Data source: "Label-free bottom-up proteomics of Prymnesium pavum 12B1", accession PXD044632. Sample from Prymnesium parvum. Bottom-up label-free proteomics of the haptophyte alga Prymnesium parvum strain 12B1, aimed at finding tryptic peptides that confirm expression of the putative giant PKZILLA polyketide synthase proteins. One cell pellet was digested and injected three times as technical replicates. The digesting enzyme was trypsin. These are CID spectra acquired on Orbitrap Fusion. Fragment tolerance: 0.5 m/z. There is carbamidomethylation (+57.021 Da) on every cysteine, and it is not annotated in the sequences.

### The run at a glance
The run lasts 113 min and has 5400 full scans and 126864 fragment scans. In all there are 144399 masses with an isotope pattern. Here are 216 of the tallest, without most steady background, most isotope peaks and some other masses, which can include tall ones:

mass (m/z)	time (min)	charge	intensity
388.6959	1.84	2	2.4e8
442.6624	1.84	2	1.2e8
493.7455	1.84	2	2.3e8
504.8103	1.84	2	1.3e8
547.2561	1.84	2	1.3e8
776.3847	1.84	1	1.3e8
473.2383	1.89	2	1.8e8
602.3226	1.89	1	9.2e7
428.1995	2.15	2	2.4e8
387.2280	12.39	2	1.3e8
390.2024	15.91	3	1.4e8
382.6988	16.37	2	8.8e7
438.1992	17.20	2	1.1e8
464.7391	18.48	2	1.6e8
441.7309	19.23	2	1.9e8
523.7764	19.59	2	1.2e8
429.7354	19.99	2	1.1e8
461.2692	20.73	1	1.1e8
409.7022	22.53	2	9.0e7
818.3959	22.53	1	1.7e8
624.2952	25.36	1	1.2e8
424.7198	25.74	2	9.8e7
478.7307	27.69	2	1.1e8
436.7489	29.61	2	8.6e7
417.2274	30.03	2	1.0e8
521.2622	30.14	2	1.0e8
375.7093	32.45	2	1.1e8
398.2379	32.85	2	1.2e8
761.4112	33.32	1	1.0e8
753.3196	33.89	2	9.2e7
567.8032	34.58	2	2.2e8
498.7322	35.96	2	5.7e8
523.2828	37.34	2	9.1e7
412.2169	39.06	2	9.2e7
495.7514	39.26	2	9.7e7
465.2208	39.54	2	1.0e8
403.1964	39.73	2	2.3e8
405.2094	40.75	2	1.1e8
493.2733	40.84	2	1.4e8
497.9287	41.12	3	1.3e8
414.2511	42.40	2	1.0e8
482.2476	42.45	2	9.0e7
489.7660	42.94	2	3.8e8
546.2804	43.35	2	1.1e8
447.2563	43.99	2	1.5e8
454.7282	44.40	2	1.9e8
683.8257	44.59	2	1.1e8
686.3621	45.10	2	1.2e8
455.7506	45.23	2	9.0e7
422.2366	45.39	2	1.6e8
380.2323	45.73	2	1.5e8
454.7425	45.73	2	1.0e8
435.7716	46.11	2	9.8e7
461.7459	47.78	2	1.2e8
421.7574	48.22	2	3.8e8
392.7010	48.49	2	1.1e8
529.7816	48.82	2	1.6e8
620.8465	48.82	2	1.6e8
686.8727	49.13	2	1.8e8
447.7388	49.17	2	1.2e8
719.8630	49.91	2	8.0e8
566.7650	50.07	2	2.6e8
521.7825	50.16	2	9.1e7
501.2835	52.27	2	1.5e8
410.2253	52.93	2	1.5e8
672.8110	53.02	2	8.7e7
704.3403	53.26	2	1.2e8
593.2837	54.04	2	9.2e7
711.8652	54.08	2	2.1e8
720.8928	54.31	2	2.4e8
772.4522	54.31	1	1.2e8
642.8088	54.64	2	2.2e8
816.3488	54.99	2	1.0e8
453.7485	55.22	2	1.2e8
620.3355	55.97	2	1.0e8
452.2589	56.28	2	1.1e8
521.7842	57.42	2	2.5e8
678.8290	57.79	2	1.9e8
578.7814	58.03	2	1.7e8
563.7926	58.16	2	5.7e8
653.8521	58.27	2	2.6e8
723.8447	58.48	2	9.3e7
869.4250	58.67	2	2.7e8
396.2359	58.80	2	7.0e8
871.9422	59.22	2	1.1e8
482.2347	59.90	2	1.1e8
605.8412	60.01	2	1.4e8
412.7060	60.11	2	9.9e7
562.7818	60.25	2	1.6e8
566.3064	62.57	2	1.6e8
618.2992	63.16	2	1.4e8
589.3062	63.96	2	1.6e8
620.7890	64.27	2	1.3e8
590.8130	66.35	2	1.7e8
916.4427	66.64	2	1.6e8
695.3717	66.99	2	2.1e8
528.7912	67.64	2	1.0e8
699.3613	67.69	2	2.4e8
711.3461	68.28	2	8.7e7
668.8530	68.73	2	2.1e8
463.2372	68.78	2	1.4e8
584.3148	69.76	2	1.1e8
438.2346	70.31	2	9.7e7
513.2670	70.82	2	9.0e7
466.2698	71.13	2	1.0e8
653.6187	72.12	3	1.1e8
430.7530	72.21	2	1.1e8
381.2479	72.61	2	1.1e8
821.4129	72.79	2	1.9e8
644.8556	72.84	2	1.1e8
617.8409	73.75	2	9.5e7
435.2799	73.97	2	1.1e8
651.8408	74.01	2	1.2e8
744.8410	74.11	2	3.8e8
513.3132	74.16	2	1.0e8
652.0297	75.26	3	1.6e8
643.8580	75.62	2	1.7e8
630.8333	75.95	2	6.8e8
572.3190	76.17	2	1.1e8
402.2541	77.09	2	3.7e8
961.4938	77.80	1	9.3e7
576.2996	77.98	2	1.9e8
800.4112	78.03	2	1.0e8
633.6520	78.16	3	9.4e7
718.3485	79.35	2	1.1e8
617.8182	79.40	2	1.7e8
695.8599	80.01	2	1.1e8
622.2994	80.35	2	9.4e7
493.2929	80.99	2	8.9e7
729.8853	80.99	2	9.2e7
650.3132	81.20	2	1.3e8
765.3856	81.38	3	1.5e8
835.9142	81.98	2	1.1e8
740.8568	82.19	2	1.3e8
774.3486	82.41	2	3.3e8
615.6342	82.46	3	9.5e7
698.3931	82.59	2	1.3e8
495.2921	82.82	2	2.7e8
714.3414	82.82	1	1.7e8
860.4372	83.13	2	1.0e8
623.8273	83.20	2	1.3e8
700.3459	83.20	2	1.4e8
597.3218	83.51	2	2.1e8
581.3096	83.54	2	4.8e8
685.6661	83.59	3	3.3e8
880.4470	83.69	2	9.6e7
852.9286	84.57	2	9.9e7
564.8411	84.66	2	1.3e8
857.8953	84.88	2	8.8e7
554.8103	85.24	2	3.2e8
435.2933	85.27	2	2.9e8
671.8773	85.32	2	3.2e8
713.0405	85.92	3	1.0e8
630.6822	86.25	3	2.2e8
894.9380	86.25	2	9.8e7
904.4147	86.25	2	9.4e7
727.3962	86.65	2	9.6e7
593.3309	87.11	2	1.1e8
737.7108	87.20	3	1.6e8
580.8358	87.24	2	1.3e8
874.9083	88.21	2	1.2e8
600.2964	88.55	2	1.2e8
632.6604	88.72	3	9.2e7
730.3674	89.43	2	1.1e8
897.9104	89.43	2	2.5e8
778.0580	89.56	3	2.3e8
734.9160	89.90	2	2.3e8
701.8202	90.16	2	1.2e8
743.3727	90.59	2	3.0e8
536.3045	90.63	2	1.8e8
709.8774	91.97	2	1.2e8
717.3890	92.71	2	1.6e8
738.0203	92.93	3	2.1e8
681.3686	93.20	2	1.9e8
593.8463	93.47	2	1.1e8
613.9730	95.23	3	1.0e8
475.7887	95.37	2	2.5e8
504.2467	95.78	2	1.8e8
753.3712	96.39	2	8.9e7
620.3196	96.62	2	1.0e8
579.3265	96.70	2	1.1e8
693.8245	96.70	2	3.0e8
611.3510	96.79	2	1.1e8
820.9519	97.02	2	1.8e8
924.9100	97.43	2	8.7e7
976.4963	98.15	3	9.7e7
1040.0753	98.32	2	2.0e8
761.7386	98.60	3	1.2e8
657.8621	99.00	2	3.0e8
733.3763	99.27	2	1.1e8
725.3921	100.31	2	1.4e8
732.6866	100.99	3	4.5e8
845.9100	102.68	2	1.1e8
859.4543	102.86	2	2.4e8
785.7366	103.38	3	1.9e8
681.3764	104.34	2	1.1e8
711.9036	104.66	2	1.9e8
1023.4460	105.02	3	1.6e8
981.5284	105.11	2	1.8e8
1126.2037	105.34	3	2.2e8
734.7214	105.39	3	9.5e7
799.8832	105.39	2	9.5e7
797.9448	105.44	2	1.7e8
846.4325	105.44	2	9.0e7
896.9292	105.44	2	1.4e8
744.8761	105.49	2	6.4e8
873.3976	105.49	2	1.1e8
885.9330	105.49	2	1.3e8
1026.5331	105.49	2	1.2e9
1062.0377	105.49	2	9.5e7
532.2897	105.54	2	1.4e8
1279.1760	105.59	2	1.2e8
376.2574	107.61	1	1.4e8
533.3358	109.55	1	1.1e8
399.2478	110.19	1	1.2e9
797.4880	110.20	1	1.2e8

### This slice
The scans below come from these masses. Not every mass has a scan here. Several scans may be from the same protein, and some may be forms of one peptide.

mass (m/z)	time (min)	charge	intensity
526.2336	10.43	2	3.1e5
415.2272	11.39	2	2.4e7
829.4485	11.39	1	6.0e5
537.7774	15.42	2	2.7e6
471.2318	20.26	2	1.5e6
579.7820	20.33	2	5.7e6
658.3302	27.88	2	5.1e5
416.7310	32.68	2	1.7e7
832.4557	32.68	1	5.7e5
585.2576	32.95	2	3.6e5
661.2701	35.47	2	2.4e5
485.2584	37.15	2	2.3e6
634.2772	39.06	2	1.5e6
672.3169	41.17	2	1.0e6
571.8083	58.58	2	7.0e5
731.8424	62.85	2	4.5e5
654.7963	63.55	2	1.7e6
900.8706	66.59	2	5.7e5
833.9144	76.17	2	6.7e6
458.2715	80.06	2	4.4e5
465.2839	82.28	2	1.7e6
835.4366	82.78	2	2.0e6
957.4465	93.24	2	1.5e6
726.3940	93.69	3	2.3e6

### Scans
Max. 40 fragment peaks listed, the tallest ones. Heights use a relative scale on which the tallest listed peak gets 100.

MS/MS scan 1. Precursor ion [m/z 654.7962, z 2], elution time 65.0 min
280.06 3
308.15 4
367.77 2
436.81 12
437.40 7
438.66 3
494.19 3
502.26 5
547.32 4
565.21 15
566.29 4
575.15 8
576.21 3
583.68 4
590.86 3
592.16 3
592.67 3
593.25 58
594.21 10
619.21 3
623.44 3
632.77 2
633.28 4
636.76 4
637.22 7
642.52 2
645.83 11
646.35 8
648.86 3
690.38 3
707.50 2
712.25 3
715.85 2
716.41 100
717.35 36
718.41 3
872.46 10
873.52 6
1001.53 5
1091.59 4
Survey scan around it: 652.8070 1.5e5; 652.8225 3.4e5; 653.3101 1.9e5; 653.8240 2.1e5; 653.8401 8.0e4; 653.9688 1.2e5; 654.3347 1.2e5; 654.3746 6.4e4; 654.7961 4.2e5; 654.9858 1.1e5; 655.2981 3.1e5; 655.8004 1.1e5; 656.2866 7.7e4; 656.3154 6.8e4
Peptide matches:
#1 CFEGVPPPYDK, confident
Source protein: 60S ribosomal protein L13a (AB1Y20_004092, A0AB34J6X0)
Peak identities: 716.41 y_6, 872.46 y_8, 436.81 y_8^2, 1001.53 y_9, 308.15 b_2, 494.19 b_4, 593.25 b_5, 690.38 b_6, 280.06 a_2, 565.21 a_5, 645.83 p-H2O^2, 594.21 b_5 13C, 717.35 y_6 13C, 873.52 y_8 13C

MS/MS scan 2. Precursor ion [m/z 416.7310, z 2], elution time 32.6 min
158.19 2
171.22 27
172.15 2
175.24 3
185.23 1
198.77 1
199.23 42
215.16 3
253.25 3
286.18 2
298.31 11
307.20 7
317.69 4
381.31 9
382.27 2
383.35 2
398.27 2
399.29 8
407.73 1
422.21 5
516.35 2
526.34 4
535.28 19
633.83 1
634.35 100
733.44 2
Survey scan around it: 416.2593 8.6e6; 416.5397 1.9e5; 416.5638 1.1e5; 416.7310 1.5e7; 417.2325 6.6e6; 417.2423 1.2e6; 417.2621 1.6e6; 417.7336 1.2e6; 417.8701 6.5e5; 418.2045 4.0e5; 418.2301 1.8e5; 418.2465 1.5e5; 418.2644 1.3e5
Peptide matches:
#1 VVVIDCK, confident
Source protein: 60S ribosomal protein L13a (AB1Y20_004092, A0AB34J6X0)
Peak identities: 307.20 y_2, 422.21 y_3, 535.28 y_4, 634.35 y_5, 317.69 y_5^2, 733.44 y_6, 199.23 b_2, 298.31 b_3, 526.34 b_5, 171.22 a_2

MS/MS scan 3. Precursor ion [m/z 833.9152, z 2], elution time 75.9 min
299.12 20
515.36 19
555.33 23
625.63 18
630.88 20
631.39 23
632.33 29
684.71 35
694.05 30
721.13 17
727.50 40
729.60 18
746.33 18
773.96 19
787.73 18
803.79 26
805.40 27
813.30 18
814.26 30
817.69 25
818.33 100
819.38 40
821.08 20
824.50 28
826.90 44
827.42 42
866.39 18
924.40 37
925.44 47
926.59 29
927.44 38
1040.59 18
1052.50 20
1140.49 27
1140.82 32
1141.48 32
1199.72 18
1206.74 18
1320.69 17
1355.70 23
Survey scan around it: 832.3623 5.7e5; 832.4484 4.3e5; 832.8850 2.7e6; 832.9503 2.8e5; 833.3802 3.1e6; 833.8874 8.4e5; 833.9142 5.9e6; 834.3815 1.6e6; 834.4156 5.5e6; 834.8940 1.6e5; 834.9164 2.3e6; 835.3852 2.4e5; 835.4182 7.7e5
Peptide matches: no reliable match

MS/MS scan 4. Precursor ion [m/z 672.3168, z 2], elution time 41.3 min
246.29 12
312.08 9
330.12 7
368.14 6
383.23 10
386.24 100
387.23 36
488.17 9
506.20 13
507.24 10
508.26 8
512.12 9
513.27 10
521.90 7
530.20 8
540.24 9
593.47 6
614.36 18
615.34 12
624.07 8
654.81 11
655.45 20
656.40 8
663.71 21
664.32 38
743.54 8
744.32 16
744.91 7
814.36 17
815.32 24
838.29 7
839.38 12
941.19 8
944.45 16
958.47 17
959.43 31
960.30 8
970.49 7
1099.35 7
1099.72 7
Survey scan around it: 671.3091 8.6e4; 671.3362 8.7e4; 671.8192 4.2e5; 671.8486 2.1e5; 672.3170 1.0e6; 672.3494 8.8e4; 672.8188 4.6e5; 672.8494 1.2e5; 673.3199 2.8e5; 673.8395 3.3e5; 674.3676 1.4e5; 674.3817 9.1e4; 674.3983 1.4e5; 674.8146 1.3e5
Peptide matches:
#1 EAEAEAEDIPAAK, fairly confident
Source protein: Peroxiredoxin-like 2 activated in M-CSF stimulated monocytes (AB1Y20_010840, A0AB34ISF7)
Peak identities: 386.24 y_4, 614.36 y_6, 743.54 y_7, 814.36 y_8, 330.12 b_3, 530.20 b_5, 958.47 b_9, 368.14 y_4-H2O, 312.08 b_3-H2O, 383.23 b_4-H2O, 512.12 b_5-H2O, 387.23 y_4 13C

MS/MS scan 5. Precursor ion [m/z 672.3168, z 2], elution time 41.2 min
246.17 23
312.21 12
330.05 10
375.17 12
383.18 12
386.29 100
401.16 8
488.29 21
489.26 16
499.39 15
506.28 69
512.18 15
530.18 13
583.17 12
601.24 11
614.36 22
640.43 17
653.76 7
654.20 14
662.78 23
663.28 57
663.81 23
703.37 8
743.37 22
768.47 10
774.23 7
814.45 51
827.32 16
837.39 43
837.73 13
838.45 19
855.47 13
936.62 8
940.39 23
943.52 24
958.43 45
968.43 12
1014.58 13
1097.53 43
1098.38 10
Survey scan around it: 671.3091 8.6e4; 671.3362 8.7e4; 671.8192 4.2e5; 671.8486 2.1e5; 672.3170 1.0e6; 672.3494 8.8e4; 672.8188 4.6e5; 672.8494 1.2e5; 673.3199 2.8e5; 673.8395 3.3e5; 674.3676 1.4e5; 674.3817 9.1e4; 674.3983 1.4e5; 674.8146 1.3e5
Same precursor as scan 4 and at about the same time. Shared peaks include that scan's b_3, b_5, b_9, y_4, y_6, y_7 and y_8.
Peptide matches:
#1 EAEAEAEDIPAAK, confident
Source protein: Peroxiredoxin-like 2 activated in M-CSF stimulated monocytes (AB1Y20_010840, A0AB34ISF7)
Peak identities: 386.29 y_4, 499.39 y_5, 614.36 y_6, 743.37 y_7, 814.45 y_8, 943.52 y_9, 1014.58 y_10, 330.05 b_3, 401.16 b_4, 530.18 b_5, 601.24 b_6, 958.43 b_9, 312.21 b_3-H2O, 383.18 b_4-H2O, 512.18 b_5-H2O, 583.17 b_6-H2O, 827.32 b_8-H2O, 940.39 b_9-H2O, 663.28 p-H2O^2

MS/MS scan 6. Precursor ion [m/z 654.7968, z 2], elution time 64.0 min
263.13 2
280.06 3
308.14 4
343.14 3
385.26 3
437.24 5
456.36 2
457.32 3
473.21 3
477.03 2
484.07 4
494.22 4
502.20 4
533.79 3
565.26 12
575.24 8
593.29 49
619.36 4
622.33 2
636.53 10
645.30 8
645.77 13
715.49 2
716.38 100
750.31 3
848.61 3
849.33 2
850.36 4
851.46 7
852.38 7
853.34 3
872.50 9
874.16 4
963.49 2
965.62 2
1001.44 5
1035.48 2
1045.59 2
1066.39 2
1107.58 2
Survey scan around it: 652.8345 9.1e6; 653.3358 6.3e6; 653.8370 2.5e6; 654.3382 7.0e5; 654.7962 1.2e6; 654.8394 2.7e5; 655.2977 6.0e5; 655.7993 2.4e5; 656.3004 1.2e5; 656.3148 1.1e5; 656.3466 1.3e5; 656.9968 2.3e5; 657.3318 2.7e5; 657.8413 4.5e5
The same precursor as scan 1. Recurring here: scan 1's b_2, b_4, b_5, y_6, y_8 and y_9.
Peptide matches:
#1 CFEGVPPPYDK, confident
Source protein: 60S ribosomal protein L13a (AB1Y20_004092, A0AB34J6X0)
Peak identities: 619.36 y_5, 716.38 y_6, 872.50 y_8, 1001.44 y_9, 308.14 b_2, 437.24 b_3, 494.22 b_4, 593.29 b_5, 575.24 b_5-H2O, 280.06 a_2, 565.26 a_5, 645.77 p-H2O^2

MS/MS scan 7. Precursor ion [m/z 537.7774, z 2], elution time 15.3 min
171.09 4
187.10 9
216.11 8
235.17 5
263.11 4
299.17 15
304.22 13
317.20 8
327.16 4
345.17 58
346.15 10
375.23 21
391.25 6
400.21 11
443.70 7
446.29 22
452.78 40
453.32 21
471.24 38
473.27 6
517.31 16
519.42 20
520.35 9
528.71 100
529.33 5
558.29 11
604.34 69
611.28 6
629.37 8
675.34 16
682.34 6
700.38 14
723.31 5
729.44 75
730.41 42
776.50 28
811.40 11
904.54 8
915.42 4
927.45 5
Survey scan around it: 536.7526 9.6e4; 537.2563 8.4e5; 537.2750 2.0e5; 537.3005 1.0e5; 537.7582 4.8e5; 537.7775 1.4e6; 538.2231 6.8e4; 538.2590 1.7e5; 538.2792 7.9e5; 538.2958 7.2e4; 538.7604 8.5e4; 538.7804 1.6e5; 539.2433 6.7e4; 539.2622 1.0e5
Peptide matches:
#1 AVQTASAAAER, confident
Source protein: SOUL heme-binding protein (AB1Y20_016225, A0AB34IDB8)
Peak identities: 304.22 y_2, 375.23 y_3, 446.29 y_4, 517.31 y_5, 604.34 y_6, 675.34 y_7, 776.50 y_8, 904.54 y_9, 452.78 y_9^2, 171.09 b_2, 299.17 b_3, 400.21 b_4, 471.24 b_5, 558.29 b_6, 629.37 b_7, 700.38 b_8, 453.32 b_5-H2O, 611.28 b_7-H2O, 682.34 b_8-H2O, 528.71 p-H2O^2

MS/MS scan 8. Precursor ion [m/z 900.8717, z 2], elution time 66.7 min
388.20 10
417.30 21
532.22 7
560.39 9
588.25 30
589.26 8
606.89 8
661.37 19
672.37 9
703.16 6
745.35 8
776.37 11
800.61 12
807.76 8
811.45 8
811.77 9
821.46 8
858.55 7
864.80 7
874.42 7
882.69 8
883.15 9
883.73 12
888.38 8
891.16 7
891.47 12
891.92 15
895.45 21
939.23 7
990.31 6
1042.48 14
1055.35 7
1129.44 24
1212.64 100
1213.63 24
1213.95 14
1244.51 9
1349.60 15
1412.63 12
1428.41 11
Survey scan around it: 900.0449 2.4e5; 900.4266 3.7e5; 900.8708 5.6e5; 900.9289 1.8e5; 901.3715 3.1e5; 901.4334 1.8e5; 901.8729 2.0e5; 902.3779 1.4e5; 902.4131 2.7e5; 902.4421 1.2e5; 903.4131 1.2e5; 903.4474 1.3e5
Peptide matches:
#1 SGGGGGPSDSFSFEDNGAR, confident
Source protein: peptidylprolyl isomerase (AB1Y20_002323, A0AB34J878)
Peak identities: 417.30 y_4, 532.22 y_5, 661.37 y_6, 895.45 y_8, 1042.48 y_9, 1129.44 y_10, 1244.51 y_11, 800.61 y_16^2, 672.37 b_9, 888.38 b_11-H2O, 891.92 p-H2O^2

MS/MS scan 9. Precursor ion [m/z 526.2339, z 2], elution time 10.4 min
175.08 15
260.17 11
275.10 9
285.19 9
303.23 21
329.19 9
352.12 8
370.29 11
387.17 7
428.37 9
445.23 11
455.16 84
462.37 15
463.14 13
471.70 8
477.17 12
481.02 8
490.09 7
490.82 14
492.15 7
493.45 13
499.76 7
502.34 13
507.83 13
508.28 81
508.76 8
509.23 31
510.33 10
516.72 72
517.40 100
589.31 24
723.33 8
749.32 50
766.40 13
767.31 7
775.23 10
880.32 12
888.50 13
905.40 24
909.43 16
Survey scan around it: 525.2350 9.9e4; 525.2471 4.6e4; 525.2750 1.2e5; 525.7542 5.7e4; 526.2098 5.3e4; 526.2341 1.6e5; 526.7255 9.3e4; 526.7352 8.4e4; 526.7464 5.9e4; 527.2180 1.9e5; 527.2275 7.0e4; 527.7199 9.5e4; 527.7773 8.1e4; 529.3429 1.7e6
Peptide matches:
#1 AACCSGNAIK, confident
Source protein: WD repeat-containing protein 19 (AB1Y20_000539, A0AB34K5M1)
Peak identities: 260.17 y_2, 445.23 y_4, 502.34 y_5, 589.31 y_6, 749.32 y_7, 909.43 y_8, 455.16 y_8^2, 490.82 y_9^2, 303.23 b_3, 463.14 b_4, 905.40 b_9, 285.19 b_3-H2O, 775.23 b_8-NH3, 275.10 a_3, 517.40 p-H2O^2

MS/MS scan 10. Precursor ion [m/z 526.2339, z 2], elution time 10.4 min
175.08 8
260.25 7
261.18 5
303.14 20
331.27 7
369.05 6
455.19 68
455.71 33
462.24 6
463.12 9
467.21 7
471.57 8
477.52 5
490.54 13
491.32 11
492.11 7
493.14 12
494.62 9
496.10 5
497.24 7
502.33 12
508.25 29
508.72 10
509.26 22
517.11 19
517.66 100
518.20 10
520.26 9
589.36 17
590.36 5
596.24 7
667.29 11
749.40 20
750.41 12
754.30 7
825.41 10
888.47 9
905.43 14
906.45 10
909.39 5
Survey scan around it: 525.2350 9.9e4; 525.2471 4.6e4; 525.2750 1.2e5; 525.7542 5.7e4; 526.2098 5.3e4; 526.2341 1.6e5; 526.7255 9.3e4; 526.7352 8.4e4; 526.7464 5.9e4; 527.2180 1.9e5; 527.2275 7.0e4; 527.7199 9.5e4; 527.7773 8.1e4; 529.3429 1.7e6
The same precursor as scan 9 and at about the same time. Shared peaks include scan 9's b_4, b_9, y_2, y_5, y_6, y_7, y_8 and y_8^2.
Peptide matches:
#1 AACCSGNAIK, confident
Source protein: WD repeat-containing protein 19 (AB1Y20_000539, A0AB34K5M1)
Peak identities: 260.25 y_2, 331.27 y_3, 502.33 y_5, 589.36 y_6, 749.40 y_7, 909.39 y_8, 455.19 y_8^2, 303.14 b_3, 463.12 b_4, 905.43 b_9, 517.66 p-H2O^2, 590.36 y_6 13C, 750.41 y_7 13C, 906.45 b_9 13C

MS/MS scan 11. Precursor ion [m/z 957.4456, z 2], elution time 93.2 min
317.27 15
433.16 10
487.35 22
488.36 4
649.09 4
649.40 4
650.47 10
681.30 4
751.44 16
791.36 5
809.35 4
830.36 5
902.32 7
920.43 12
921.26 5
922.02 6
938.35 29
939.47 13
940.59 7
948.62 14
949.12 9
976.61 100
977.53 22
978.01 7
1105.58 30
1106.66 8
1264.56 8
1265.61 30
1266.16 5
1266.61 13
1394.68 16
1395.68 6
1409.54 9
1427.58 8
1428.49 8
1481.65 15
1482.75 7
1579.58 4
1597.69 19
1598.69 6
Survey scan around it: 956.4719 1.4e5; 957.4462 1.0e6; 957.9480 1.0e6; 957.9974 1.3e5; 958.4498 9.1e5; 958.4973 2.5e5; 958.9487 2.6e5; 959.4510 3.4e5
Peptide matches:
#1 FGLDSECEPQTYGIGLK, confident
Source protein: Electron transfer flavoprotein-ubiquinone oxidoreductase (AB1Y20_007955, A0AB34IT03)
Peak identities: 317.27 y_3, 487.35 y_5, 650.47 y_6, 751.44 y_7, 976.61 y_9, 1105.58 y_10, 1265.61 y_11, 1394.68 y_12, 1481.65 y_13, 433.16 b_4, 649.40 b_6, 809.35 b_7, 938.35 b_8, 1264.56 b_11, 1427.58 b_12, 1597.69 b_14, 791.36 b_7-H2O, 920.43 b_8-H2O, 1409.54 b_12-H2O, 948.62 p-H2O^2, 488.36 y_5 13C, 921.26 b_8-H2O 13C, 939.47 b_8 13C, 977.53 y_9 13C, 1106.66 y_10 13C, 1395.68 y_12 13C, 1428.49 b_12 13C, 1482.75 y_13 13C, 1598.69 b_14 13C

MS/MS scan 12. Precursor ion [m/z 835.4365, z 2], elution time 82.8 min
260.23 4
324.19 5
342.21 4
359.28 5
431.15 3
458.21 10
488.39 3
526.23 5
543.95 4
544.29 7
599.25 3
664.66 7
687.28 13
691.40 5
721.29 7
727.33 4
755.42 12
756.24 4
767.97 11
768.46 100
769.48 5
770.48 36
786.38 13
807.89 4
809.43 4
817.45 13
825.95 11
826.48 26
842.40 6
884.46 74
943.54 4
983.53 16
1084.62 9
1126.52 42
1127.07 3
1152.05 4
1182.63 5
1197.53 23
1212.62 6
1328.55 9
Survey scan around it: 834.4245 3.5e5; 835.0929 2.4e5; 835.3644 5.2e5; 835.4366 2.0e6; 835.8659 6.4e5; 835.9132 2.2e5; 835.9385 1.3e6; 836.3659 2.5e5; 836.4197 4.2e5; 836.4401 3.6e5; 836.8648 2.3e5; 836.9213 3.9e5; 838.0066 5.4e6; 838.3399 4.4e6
Peptide matches:
#1 [Acetyl]-SSLGAQTVNPNAEVLK, confident
Source protein: T-complex protein 1 subunit zeta (AB1Y20_017140, A0AB34I864)
Peak identities: 260.23 y_2, 359.28 y_3, 488.39 y_4, 770.48 y_7, 884.46 y_8, 983.53 y_9, 1084.62 y_10, 1212.62 y_11, 727.33 y_14^2, 458.21 b_5, 687.28 b_7, 786.38 b_8, 1182.63 b_12, 342.21 y_3-NH3, 768.46 b_8-H2O, 826.48 p-H2O^2

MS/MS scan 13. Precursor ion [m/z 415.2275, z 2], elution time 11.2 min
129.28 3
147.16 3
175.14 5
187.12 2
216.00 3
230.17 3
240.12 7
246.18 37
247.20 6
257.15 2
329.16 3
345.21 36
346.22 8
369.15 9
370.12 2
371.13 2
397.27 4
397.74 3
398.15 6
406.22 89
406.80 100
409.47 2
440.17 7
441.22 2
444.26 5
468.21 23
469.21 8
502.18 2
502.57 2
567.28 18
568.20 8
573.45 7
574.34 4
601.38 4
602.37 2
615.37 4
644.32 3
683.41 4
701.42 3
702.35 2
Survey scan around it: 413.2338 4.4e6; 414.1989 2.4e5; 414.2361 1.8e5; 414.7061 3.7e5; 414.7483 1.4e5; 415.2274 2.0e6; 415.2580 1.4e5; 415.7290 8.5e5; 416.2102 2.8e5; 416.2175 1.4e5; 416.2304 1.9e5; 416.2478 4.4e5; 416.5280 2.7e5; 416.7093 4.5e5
Peptide matches:
#1 QQEVVAR, confident
Source protein: 60S ribosomal protein L13a (AB1Y20_004092, A0AB34J6X0)
Peak identities: 175.14 y_1, 246.18 y_2, 345.21 y_3, 444.26 y_4, 573.45 y_5, 701.42 y_6, 257.15 b_2, 683.41 y_6-H2O, 240.12 b_2-NH3, 369.15 b_3-NH3, 468.21 b_4-NH3, 567.28 b_5-NH3, 406.22 p-H2O^2, 370.12 b_3-NH3 13C, 469.21 b_4-NH3 13C, 568.20 b_5-NH3 13C, 702.35 y_6 13C

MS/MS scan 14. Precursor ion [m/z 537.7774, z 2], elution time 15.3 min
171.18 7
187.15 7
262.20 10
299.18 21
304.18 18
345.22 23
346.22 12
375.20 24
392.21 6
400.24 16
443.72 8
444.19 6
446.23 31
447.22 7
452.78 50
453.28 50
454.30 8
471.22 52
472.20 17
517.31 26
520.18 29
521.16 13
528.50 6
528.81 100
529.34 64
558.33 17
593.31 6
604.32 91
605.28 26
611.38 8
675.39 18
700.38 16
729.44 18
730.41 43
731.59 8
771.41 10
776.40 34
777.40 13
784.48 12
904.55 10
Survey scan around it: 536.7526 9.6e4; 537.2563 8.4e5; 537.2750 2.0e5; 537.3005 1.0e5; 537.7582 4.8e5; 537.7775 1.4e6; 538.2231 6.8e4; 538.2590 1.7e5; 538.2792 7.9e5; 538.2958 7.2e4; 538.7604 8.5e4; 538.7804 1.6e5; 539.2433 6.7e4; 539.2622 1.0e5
Same precursor as scan 7 and at about the same time. The peaks in common include scan 7's y_3, y_4, y_5, y_6, y_7, y_8, y_9 and y_9^2.
Peptide matches:
#1 AVQTASAAAER, confident
Source protein: SOUL heme-binding protein (AB1Y20_016225, A0AB34IDB8)
Peak identities: 304.18 y_2, 375.20 y_3, 446.23 y_4, 517.31 y_5, 604.32 y_6, 675.39 y_7, 776.40 y_8, 904.55 y_9, 452.78 y_9^2, 171.18 b_2, 299.18 b_3, 400.24 b_4, 471.22 b_5, 558.33 b_6, 700.38 b_8, 771.41 b_9, 443.72 y_9-H2O^2, 611.38 b_7-H2O, 528.81 p-H2O^2, 447.22 y_4 13C, 472.20 b_5 13C, 605.28 y_6 13C, 777.40 y_8 13C

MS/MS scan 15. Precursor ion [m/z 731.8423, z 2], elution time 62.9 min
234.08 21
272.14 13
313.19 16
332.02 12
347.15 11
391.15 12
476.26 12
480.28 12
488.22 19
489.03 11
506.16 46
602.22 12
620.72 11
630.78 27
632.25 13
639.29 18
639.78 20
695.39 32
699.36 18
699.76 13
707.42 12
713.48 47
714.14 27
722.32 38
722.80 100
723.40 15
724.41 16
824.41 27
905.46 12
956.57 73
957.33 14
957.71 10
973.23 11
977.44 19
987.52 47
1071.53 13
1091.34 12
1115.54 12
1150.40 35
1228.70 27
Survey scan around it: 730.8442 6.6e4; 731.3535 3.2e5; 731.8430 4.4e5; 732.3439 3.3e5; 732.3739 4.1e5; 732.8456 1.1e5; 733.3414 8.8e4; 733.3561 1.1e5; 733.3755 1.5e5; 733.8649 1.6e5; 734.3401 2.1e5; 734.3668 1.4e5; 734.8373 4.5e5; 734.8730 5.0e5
Peptide matches:
#1 IAQYYETNGEFK, confident
Source protein: WD repeat-containing protein 19 (AB1Y20_000539, A0AB34K5M1)
Peak identities: 480.28 y_4, 695.39 y_6, 824.41 y_7, 987.52 y_8, 1150.40 y_9, 639.78 y_10^2, 313.19 b_3, 476.26 b_4, 639.29 b_5, 630.78 y_10-H2O^2, 722.80 p-H2O^2

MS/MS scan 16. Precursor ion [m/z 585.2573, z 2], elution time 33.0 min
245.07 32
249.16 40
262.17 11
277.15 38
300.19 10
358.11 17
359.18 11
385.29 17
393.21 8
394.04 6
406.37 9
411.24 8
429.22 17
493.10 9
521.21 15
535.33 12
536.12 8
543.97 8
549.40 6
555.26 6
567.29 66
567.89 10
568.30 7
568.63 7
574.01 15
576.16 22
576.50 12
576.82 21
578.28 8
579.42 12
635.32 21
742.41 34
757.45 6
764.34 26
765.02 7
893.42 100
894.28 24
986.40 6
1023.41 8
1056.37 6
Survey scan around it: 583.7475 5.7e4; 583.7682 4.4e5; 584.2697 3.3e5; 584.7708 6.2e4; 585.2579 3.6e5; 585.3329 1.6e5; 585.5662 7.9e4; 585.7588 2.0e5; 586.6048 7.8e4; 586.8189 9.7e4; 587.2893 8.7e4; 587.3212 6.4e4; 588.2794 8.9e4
Peptide matches:
#1 LYEEGGQMDK, confident
Source protein: WD repeat-containing protein 19 (AB1Y20_000539, A0AB34K5M1)
Peak identities: 262.17 y_2, 393.21 y_3, 521.21 y_4, 578.28 y_5, 635.32 y_6, 764.34 y_7, 893.42 y_8, 1056.37 y_9, 277.15 b_2, 406.37 b_3, 535.33 b_4, 1023.41 b_9, 249.16 a_2, 576.16 p-H2O^2, 894.28 y_8 13C

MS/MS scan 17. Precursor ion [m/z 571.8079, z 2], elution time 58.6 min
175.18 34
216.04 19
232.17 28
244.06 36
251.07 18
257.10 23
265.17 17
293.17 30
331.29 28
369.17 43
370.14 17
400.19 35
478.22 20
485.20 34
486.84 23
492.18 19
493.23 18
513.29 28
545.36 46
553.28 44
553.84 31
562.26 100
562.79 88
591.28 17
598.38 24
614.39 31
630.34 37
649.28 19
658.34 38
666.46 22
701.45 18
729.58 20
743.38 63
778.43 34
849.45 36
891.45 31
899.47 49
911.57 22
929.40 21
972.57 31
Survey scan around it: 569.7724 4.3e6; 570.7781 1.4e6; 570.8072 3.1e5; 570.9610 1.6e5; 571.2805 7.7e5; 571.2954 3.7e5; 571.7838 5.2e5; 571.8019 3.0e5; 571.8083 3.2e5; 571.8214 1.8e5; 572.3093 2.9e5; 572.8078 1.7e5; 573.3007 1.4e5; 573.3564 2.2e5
Peptide matches:
#1 AVDQAIDVVGR, confident
Source protein: WD repeat-containing protein 19 (AB1Y20_000539, A0AB34K5M1)
Peak identities: 175.18 y_1, 232.17 y_2, 331.29 y_3, 545.36 y_5, 658.34 y_6, 729.58 y_7, 972.57 y_9, 486.84 y_9^2, 485.20 b_5, 598.38 b_6, 911.57 b_9, 562.79 p-H2O^2

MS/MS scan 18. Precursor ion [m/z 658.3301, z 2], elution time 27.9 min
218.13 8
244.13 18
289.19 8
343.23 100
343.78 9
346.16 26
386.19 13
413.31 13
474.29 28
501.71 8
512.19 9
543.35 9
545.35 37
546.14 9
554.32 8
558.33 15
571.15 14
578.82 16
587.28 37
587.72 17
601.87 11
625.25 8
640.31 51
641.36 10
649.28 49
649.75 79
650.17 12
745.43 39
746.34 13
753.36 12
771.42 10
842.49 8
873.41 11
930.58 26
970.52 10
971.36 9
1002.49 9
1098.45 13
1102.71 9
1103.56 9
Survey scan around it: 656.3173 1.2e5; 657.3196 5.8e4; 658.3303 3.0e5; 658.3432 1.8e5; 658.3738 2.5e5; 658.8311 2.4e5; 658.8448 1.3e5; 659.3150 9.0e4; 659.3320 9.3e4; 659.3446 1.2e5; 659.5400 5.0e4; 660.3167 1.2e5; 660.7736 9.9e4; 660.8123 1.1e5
Peptide matches:
#1 AAAGDGQSLAQGAAK, confident
Source protein: DUF445 domain-containing protein (AB1Y20_002438, A0AB34JBQ8)
Peak identities: 218.13 y_2, 289.19 y_3, 346.16 y_4, 474.29 y_5, 545.35 y_6, 745.43 y_8, 873.41 y_9, 930.58 y_10, 587.28 y_13^2, 386.19 b_5, 571.15 b_7, 771.42 b_9, 842.49 b_10, 970.52 b_11, 1098.45 b_13, 554.32 b_7-NH3, 640.31 b_8-H2O, 753.36 b_9-H2O, 649.75 p-H2O^2, 641.36 b_8-H2O 13C, 746.34 y_8 13C

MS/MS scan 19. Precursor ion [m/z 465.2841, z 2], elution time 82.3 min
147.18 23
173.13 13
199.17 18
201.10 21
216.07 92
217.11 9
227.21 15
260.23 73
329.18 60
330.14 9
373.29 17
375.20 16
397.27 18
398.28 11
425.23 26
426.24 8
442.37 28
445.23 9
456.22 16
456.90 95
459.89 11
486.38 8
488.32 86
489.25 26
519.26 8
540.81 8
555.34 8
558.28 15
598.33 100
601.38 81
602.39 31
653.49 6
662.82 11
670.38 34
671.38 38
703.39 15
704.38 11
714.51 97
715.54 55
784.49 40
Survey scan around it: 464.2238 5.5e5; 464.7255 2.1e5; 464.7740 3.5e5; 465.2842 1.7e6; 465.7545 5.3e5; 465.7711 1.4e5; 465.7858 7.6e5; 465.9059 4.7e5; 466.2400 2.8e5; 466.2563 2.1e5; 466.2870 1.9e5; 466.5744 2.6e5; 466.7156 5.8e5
Peptide matches:
#1 TNLILDLK, confident
Source protein: T-complex protein 1 subunit zeta (AB1Y20_017140, A0AB34I864)
Peak identities: 147.18 y_1, 260.23 y_2, 375.20 y_3, 488.32 y_4, 601.38 y_5, 714.51 y_6, 216.07 b_2, 329.18 b_3, 442.37 b_4, 555.34 b_5, 670.38 b_6, 199.17 b_2-NH3, 425.23 b_4-NH3, 653.49 b_6-NH3, 456.22 p-H2O^2, 426.24 b_4-NH3 13C, 489.25 y_4 13C, 602.39 y_5 13C, 715.54 y_6 13C

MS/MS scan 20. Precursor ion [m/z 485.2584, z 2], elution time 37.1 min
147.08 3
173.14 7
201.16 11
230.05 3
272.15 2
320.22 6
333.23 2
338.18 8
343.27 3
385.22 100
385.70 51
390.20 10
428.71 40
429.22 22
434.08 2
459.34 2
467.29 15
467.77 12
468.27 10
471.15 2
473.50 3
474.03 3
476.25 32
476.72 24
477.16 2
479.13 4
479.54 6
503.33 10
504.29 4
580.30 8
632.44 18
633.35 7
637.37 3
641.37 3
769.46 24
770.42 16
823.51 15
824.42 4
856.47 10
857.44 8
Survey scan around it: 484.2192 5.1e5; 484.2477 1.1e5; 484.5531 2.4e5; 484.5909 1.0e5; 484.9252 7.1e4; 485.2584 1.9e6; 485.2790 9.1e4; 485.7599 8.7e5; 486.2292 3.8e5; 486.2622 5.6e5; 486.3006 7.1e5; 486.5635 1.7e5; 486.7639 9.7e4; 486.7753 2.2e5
Peptide matches:
#1 ISHEIGWK, confident
Source protein: 60S ribosomal protein L13a (AB1Y20_004092, A0AB34J6X0)
Peak identities: 147.08 y_1, 333.23 y_2, 390.20 y_3, 503.33 y_4, 632.44 y_5, 769.46 y_6, 385.22 y_6^2, 856.47 y_7, 428.71 y_7^2, 201.16 b_2, 338.18 b_3, 467.29 b_4, 580.30 b_5, 637.37 b_6, 823.51 b_7, 320.22 b_3-H2O, 173.14 a_2, 476.25 p-H2O^2, 504.29 y_4 13C, 633.35 y_5 13C, 824.42 b_7 13C

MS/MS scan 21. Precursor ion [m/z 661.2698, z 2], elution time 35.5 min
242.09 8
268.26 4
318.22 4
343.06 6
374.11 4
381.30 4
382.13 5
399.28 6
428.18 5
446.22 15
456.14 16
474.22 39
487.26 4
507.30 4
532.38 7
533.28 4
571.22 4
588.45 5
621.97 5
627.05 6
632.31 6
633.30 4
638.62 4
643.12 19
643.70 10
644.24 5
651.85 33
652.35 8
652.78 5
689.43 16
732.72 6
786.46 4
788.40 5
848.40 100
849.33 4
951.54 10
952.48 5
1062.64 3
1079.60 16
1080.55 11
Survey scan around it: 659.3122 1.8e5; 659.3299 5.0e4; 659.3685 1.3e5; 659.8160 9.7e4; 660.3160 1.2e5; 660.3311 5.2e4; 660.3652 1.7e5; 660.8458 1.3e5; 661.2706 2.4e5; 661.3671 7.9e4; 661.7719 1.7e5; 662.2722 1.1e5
Peptide matches:
#1 MGEGVPEDECAK, leaning
Source protein: Peroxiredoxin-like 2 activated in M-CSF stimulated monocytes (AB1Y20_010840, A0AB34ISF7), if the peptide is right
Peak identities: 507.30 y_4, 848.40 y_7, 318.22 b_3, 474.22 b_5, 571.22 b_6, 456.14 b_5-H2O, 446.22 a_5, 651.85 p-H2O^2, 849.33 y_7 13C

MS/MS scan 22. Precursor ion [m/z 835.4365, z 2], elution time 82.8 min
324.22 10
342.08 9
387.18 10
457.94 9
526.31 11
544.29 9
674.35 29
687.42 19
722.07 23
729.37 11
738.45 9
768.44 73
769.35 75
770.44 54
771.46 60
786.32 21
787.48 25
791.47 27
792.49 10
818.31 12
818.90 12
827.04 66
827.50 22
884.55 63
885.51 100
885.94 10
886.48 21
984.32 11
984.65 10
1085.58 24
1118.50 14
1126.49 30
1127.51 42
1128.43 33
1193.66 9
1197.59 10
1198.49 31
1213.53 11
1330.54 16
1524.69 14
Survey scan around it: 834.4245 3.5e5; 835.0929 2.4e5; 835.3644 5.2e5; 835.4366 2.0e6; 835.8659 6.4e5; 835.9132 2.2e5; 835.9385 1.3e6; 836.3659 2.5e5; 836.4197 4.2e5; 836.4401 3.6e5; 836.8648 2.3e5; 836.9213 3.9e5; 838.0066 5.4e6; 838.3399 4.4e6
The same precursor as scan 12 and at about the same time. The peaks in common include that scan's b_7, b_8 and y_8.
Peptide matches:
#1 [Acetyl]-SSLGAQTVNPNAEVLK, fairly confident
Source protein: T-complex protein 1 subunit zeta (AB1Y20_017140, A0AB34I864)
Peak identities: 884.55 y_8, 387.18 b_4, 687.42 b_7, 786.32 b_8, 768.44 b_8-H2O, 769.35 b_8-NH3

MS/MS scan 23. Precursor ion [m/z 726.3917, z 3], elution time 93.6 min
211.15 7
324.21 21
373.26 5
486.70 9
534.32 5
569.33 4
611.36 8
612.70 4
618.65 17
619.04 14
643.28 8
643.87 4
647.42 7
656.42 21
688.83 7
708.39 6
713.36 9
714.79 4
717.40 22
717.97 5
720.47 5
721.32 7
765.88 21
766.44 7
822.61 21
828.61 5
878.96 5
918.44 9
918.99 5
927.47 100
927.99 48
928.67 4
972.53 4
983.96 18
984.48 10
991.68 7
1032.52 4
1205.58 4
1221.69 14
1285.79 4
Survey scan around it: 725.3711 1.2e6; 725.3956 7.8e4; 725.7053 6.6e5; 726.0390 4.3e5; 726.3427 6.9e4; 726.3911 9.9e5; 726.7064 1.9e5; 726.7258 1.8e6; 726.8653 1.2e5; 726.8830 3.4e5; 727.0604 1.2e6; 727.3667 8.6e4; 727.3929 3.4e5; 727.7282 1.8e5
Peptide matches:
#1 LPLPILSGTPTDNHGNYIVR, fairly confident
Source protein: Electron transfer flavoprotein-ubiquinone oxidoreductase (AB1Y20_007955, A0AB34IT03)
Peak identities: 721.32 y_6, 972.53 y_8, 1285.79 y_11, 643.28 y_11^2, 765.88 y_14^2, 822.61 y_15^2, 878.96 y_16^2, 927.47 y_17^2, 618.65 y_17^3, 983.96 y_18^2, 656.42 y_18^3, 1032.52 y_19^2, 688.83 y_19^3, 211.15 b_2, 324.21 b_3, 534.32 b_5, 647.42 b_6, 1205.58 b_12, 713.36 y_13-H2O^2, 918.44 y_17-H2O^2, 717.40 b_7-NH3, 486.70 y_8^2 or b_10-H2O^2

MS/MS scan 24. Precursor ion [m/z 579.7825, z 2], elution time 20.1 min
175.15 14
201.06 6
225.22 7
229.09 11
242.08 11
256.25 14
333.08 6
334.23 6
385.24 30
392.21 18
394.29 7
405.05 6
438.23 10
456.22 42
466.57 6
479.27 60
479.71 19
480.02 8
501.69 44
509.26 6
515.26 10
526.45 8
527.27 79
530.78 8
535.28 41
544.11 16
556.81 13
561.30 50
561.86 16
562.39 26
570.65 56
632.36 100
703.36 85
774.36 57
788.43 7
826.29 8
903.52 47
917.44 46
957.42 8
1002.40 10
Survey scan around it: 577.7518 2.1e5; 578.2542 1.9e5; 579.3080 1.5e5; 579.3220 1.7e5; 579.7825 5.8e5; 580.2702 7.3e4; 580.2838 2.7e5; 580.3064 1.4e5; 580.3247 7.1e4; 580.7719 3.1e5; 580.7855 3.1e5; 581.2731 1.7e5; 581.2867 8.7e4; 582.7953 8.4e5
Peptide matches:
#1 LQEEAEAGSPK, tentative
Source protein: T-complex protein 1 subunit zeta (AB1Y20_017140, A0AB34I864), if the peptide is right
Peak identities: 788.43 y_8, 917.44 y_9, 242.08 b_2, 225.22 b_2-NH3, 570.65 p-H2O^2

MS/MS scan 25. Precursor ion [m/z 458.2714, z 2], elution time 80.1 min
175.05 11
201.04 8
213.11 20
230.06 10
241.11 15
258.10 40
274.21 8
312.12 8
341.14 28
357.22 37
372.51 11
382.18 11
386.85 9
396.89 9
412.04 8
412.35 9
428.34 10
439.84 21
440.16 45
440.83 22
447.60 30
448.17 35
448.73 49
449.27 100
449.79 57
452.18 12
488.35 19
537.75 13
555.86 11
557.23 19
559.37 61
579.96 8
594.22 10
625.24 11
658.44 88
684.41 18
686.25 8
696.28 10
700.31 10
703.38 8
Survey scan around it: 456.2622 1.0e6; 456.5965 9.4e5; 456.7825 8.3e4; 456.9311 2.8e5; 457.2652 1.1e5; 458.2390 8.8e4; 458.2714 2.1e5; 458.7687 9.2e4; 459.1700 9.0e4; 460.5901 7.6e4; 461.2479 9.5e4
Peptide matches:
#1 WAVATLVR, confident
Source protein: Myosin motor domain-containing protein (AB1Y20_020588, A0AB34JZS6)
Peak identities: 175.05 y_1, 274.21 y_2, 488.35 y_4, 559.37 y_5, 658.44 y_6, 258.10 b_2, 357.22 b_3, 428.34 b_4, 230.06 a_2, 449.27 p-H2O^2

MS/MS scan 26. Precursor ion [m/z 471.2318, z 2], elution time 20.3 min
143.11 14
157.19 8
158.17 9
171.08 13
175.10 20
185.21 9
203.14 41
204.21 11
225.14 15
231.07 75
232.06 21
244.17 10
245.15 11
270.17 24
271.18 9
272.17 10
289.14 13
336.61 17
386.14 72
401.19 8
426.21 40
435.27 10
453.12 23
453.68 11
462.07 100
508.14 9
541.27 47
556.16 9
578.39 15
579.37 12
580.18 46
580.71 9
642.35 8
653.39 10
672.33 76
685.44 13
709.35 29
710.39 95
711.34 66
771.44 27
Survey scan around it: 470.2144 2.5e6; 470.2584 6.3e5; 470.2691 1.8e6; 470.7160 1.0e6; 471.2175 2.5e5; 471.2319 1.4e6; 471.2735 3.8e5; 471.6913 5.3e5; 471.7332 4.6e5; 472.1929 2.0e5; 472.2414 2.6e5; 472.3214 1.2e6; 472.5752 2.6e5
Peptide matches:
#1 GLVMDHGGR, confident
Source protein: T-complex protein 1 subunit zeta (AB1Y20_017140, A0AB34I864)
Peak identities: 175.10 y_1, 289.14 y_3, 426.21 y_4, 541.27 y_5, 672.33 y_6, 336.61 y_6^2, 771.44 y_7, 386.14 y_7^2, 171.08 b_2, 270.17 b_3, 401.19 b_4, 653.39 b_6, 710.39 b_7, 157.19 y_1-H2O, 272.17 y_3-NH3, 143.11 a_2, 462.07 p-H2O^2

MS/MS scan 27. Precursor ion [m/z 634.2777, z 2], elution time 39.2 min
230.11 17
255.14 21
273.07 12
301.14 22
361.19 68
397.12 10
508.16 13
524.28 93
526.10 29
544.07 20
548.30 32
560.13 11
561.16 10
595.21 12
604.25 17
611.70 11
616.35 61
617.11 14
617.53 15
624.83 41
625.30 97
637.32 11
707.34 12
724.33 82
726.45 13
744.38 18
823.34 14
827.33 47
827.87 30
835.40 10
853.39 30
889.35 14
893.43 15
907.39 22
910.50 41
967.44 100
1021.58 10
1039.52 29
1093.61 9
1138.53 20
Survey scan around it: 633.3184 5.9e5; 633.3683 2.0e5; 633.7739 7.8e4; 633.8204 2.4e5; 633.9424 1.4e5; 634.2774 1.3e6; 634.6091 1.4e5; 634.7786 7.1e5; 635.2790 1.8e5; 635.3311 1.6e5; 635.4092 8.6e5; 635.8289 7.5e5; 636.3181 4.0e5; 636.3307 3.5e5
Peptide matches:
#1 GDGAGGESIYGER, confident
Source protein: peptidylprolyl isomerase (AB1Y20_002323, A0AB34J878)
Peak identities: 361.19 y_3, 524.28 y_4, 637.32 y_5, 724.33 y_6, 853.39 y_7, 910.50 y_8, 967.44 y_9, 548.30 y_11^2, 230.11 b_3, 301.14 b_4, 544.07 b_7, 744.38 b_9, 907.39 b_10, 707.34 y_6-NH3, 835.40 y_7-H2O, 893.43 y_8-NH3, 397.12 b_6-H2O, 526.10 b_7-H2O, 889.35 b_10-H2O, 273.07 a_4, 625.30 p-H2O^2

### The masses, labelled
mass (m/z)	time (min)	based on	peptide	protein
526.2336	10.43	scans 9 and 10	AACCSGNAIK	WD repeat-containing protein 19 (A0AB34K5M1)
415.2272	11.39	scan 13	QQEVVAR	60S ribosomal protein L13a (A0AB34J6X0)
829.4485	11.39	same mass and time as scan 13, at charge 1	QQEVVAR	60S ribosomal protein L13a (A0AB34J6X0)
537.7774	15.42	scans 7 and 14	AVQTASAAAER	SOUL heme-binding protein (A0AB34IDB8)
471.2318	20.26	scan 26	GLVMDHGGR	T-complex protein 1 subunit zeta (A0AB34I864)
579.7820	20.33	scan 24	LQEEAEAGSPK (uncertain)	T-complex protein 1 subunit zeta (A0AB34I864), if the peptide is right
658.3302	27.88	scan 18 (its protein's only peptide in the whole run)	AAAGDGQSLAQGAAK	DUF445 domain-containing protein (A0AB34JBQ8) (rests on one peptide)
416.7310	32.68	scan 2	VVVIDCK	60S ribosomal protein L13a (A0AB34J6X0)
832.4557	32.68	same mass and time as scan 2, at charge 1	VVVIDCK	60S ribosomal protein L13a (A0AB34J6X0)
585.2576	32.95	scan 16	LYEEGGQMDK	WD repeat-containing protein 19 (A0AB34K5M1)
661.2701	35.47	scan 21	MGEGVPEDECAK (uncertain)	Peroxiredoxin-like 2 activated in M-CSF stimulated monocytes (A0AB34ISF7), if the peptide is right
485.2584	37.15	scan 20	ISHEIGWK	60S ribosomal protein L13a (A0AB34J6X0)
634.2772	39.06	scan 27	GDGAGGESIYGER	peptidylprolyl isomerase (A0AB34J878)
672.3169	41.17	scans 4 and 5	EAEAEAEDIPAAK	Peroxiredoxin-like 2 activated in M-CSF stimulated monocytes (A0AB34ISF7)
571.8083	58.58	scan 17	AVDQAIDVVGR	WD repeat-containing protein 19 (A0AB34K5M1)
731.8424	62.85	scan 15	IAQYYETNGEFK	WD repeat-containing protein 19 (A0AB34K5M1)
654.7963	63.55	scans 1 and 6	CFEGVPPPYDK	60S ribosomal protein L13a (A0AB34J6X0)
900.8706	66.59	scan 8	SGGGGGPSDSFSFEDNGAR	peptidylprolyl isomerase (A0AB34J878)
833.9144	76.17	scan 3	no label	-
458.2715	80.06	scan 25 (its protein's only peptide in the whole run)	WAVATLVR	Myosin motor domain-containing protein (A0AB34JZS6) (rests on one peptide)
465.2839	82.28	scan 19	TNLILDLK	T-complex protein 1 subunit zeta (A0AB34I864)
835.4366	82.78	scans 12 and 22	[Acetyl]-SSLGAQTVNPNAEVLK	T-complex protein 1 subunit zeta (A0AB34I864)
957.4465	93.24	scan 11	FGLDSECEPQTYGIGLK	Electron transfer flavoprotein-ubiquinone oxidoreductase (A0AB34IT03)
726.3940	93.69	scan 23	LPLPILSGTPTDNHGNYIVR	Electron transfer flavoprotein-ubiquinone oxidoreductase (A0AB34IT03)

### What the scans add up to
- Scans 1, 2, 6, 13 and 20: 4 peptides of 60S ribosomal protein L13a (AB1Y20_004092, A0AB34J6X0). These scans cover residues 5-11, 103-113 and 140-154 of its 198 residues.
- Scans 8 and 27: 2 peptides of peptidylprolyl isomerase (AB1Y20_002323, A0AB34J878). These scans cover residues 52-70 and 235-247 of its 330 residues.
- Scans 9, 10, 15, 16 and 17: 4 peptides of WD repeat-containing protein 19 (AB1Y20_000539, A0AB34K5M1). These scans cover residues 282-291, 882-891, 1032-1043 and 1069-1079 of its 1367 residues.
- Scans 11 and 23: 2 peptides of Electron transfer flavoprotein-ubiquinone oxidoreductase (AB1Y20_007955, A0AB34IT03). These scans cover residues 141-160 and 245-261 of its 617 residues.
- Scans 12, 19, 22 and 26: 3 peptides of T-complex protein 1 subunit zeta (AB1Y20_017140, A0AB34I864). These scans cover residues 2-17, 212-220 and 274-281 of its 533 residues. Scan 24 may belong here too.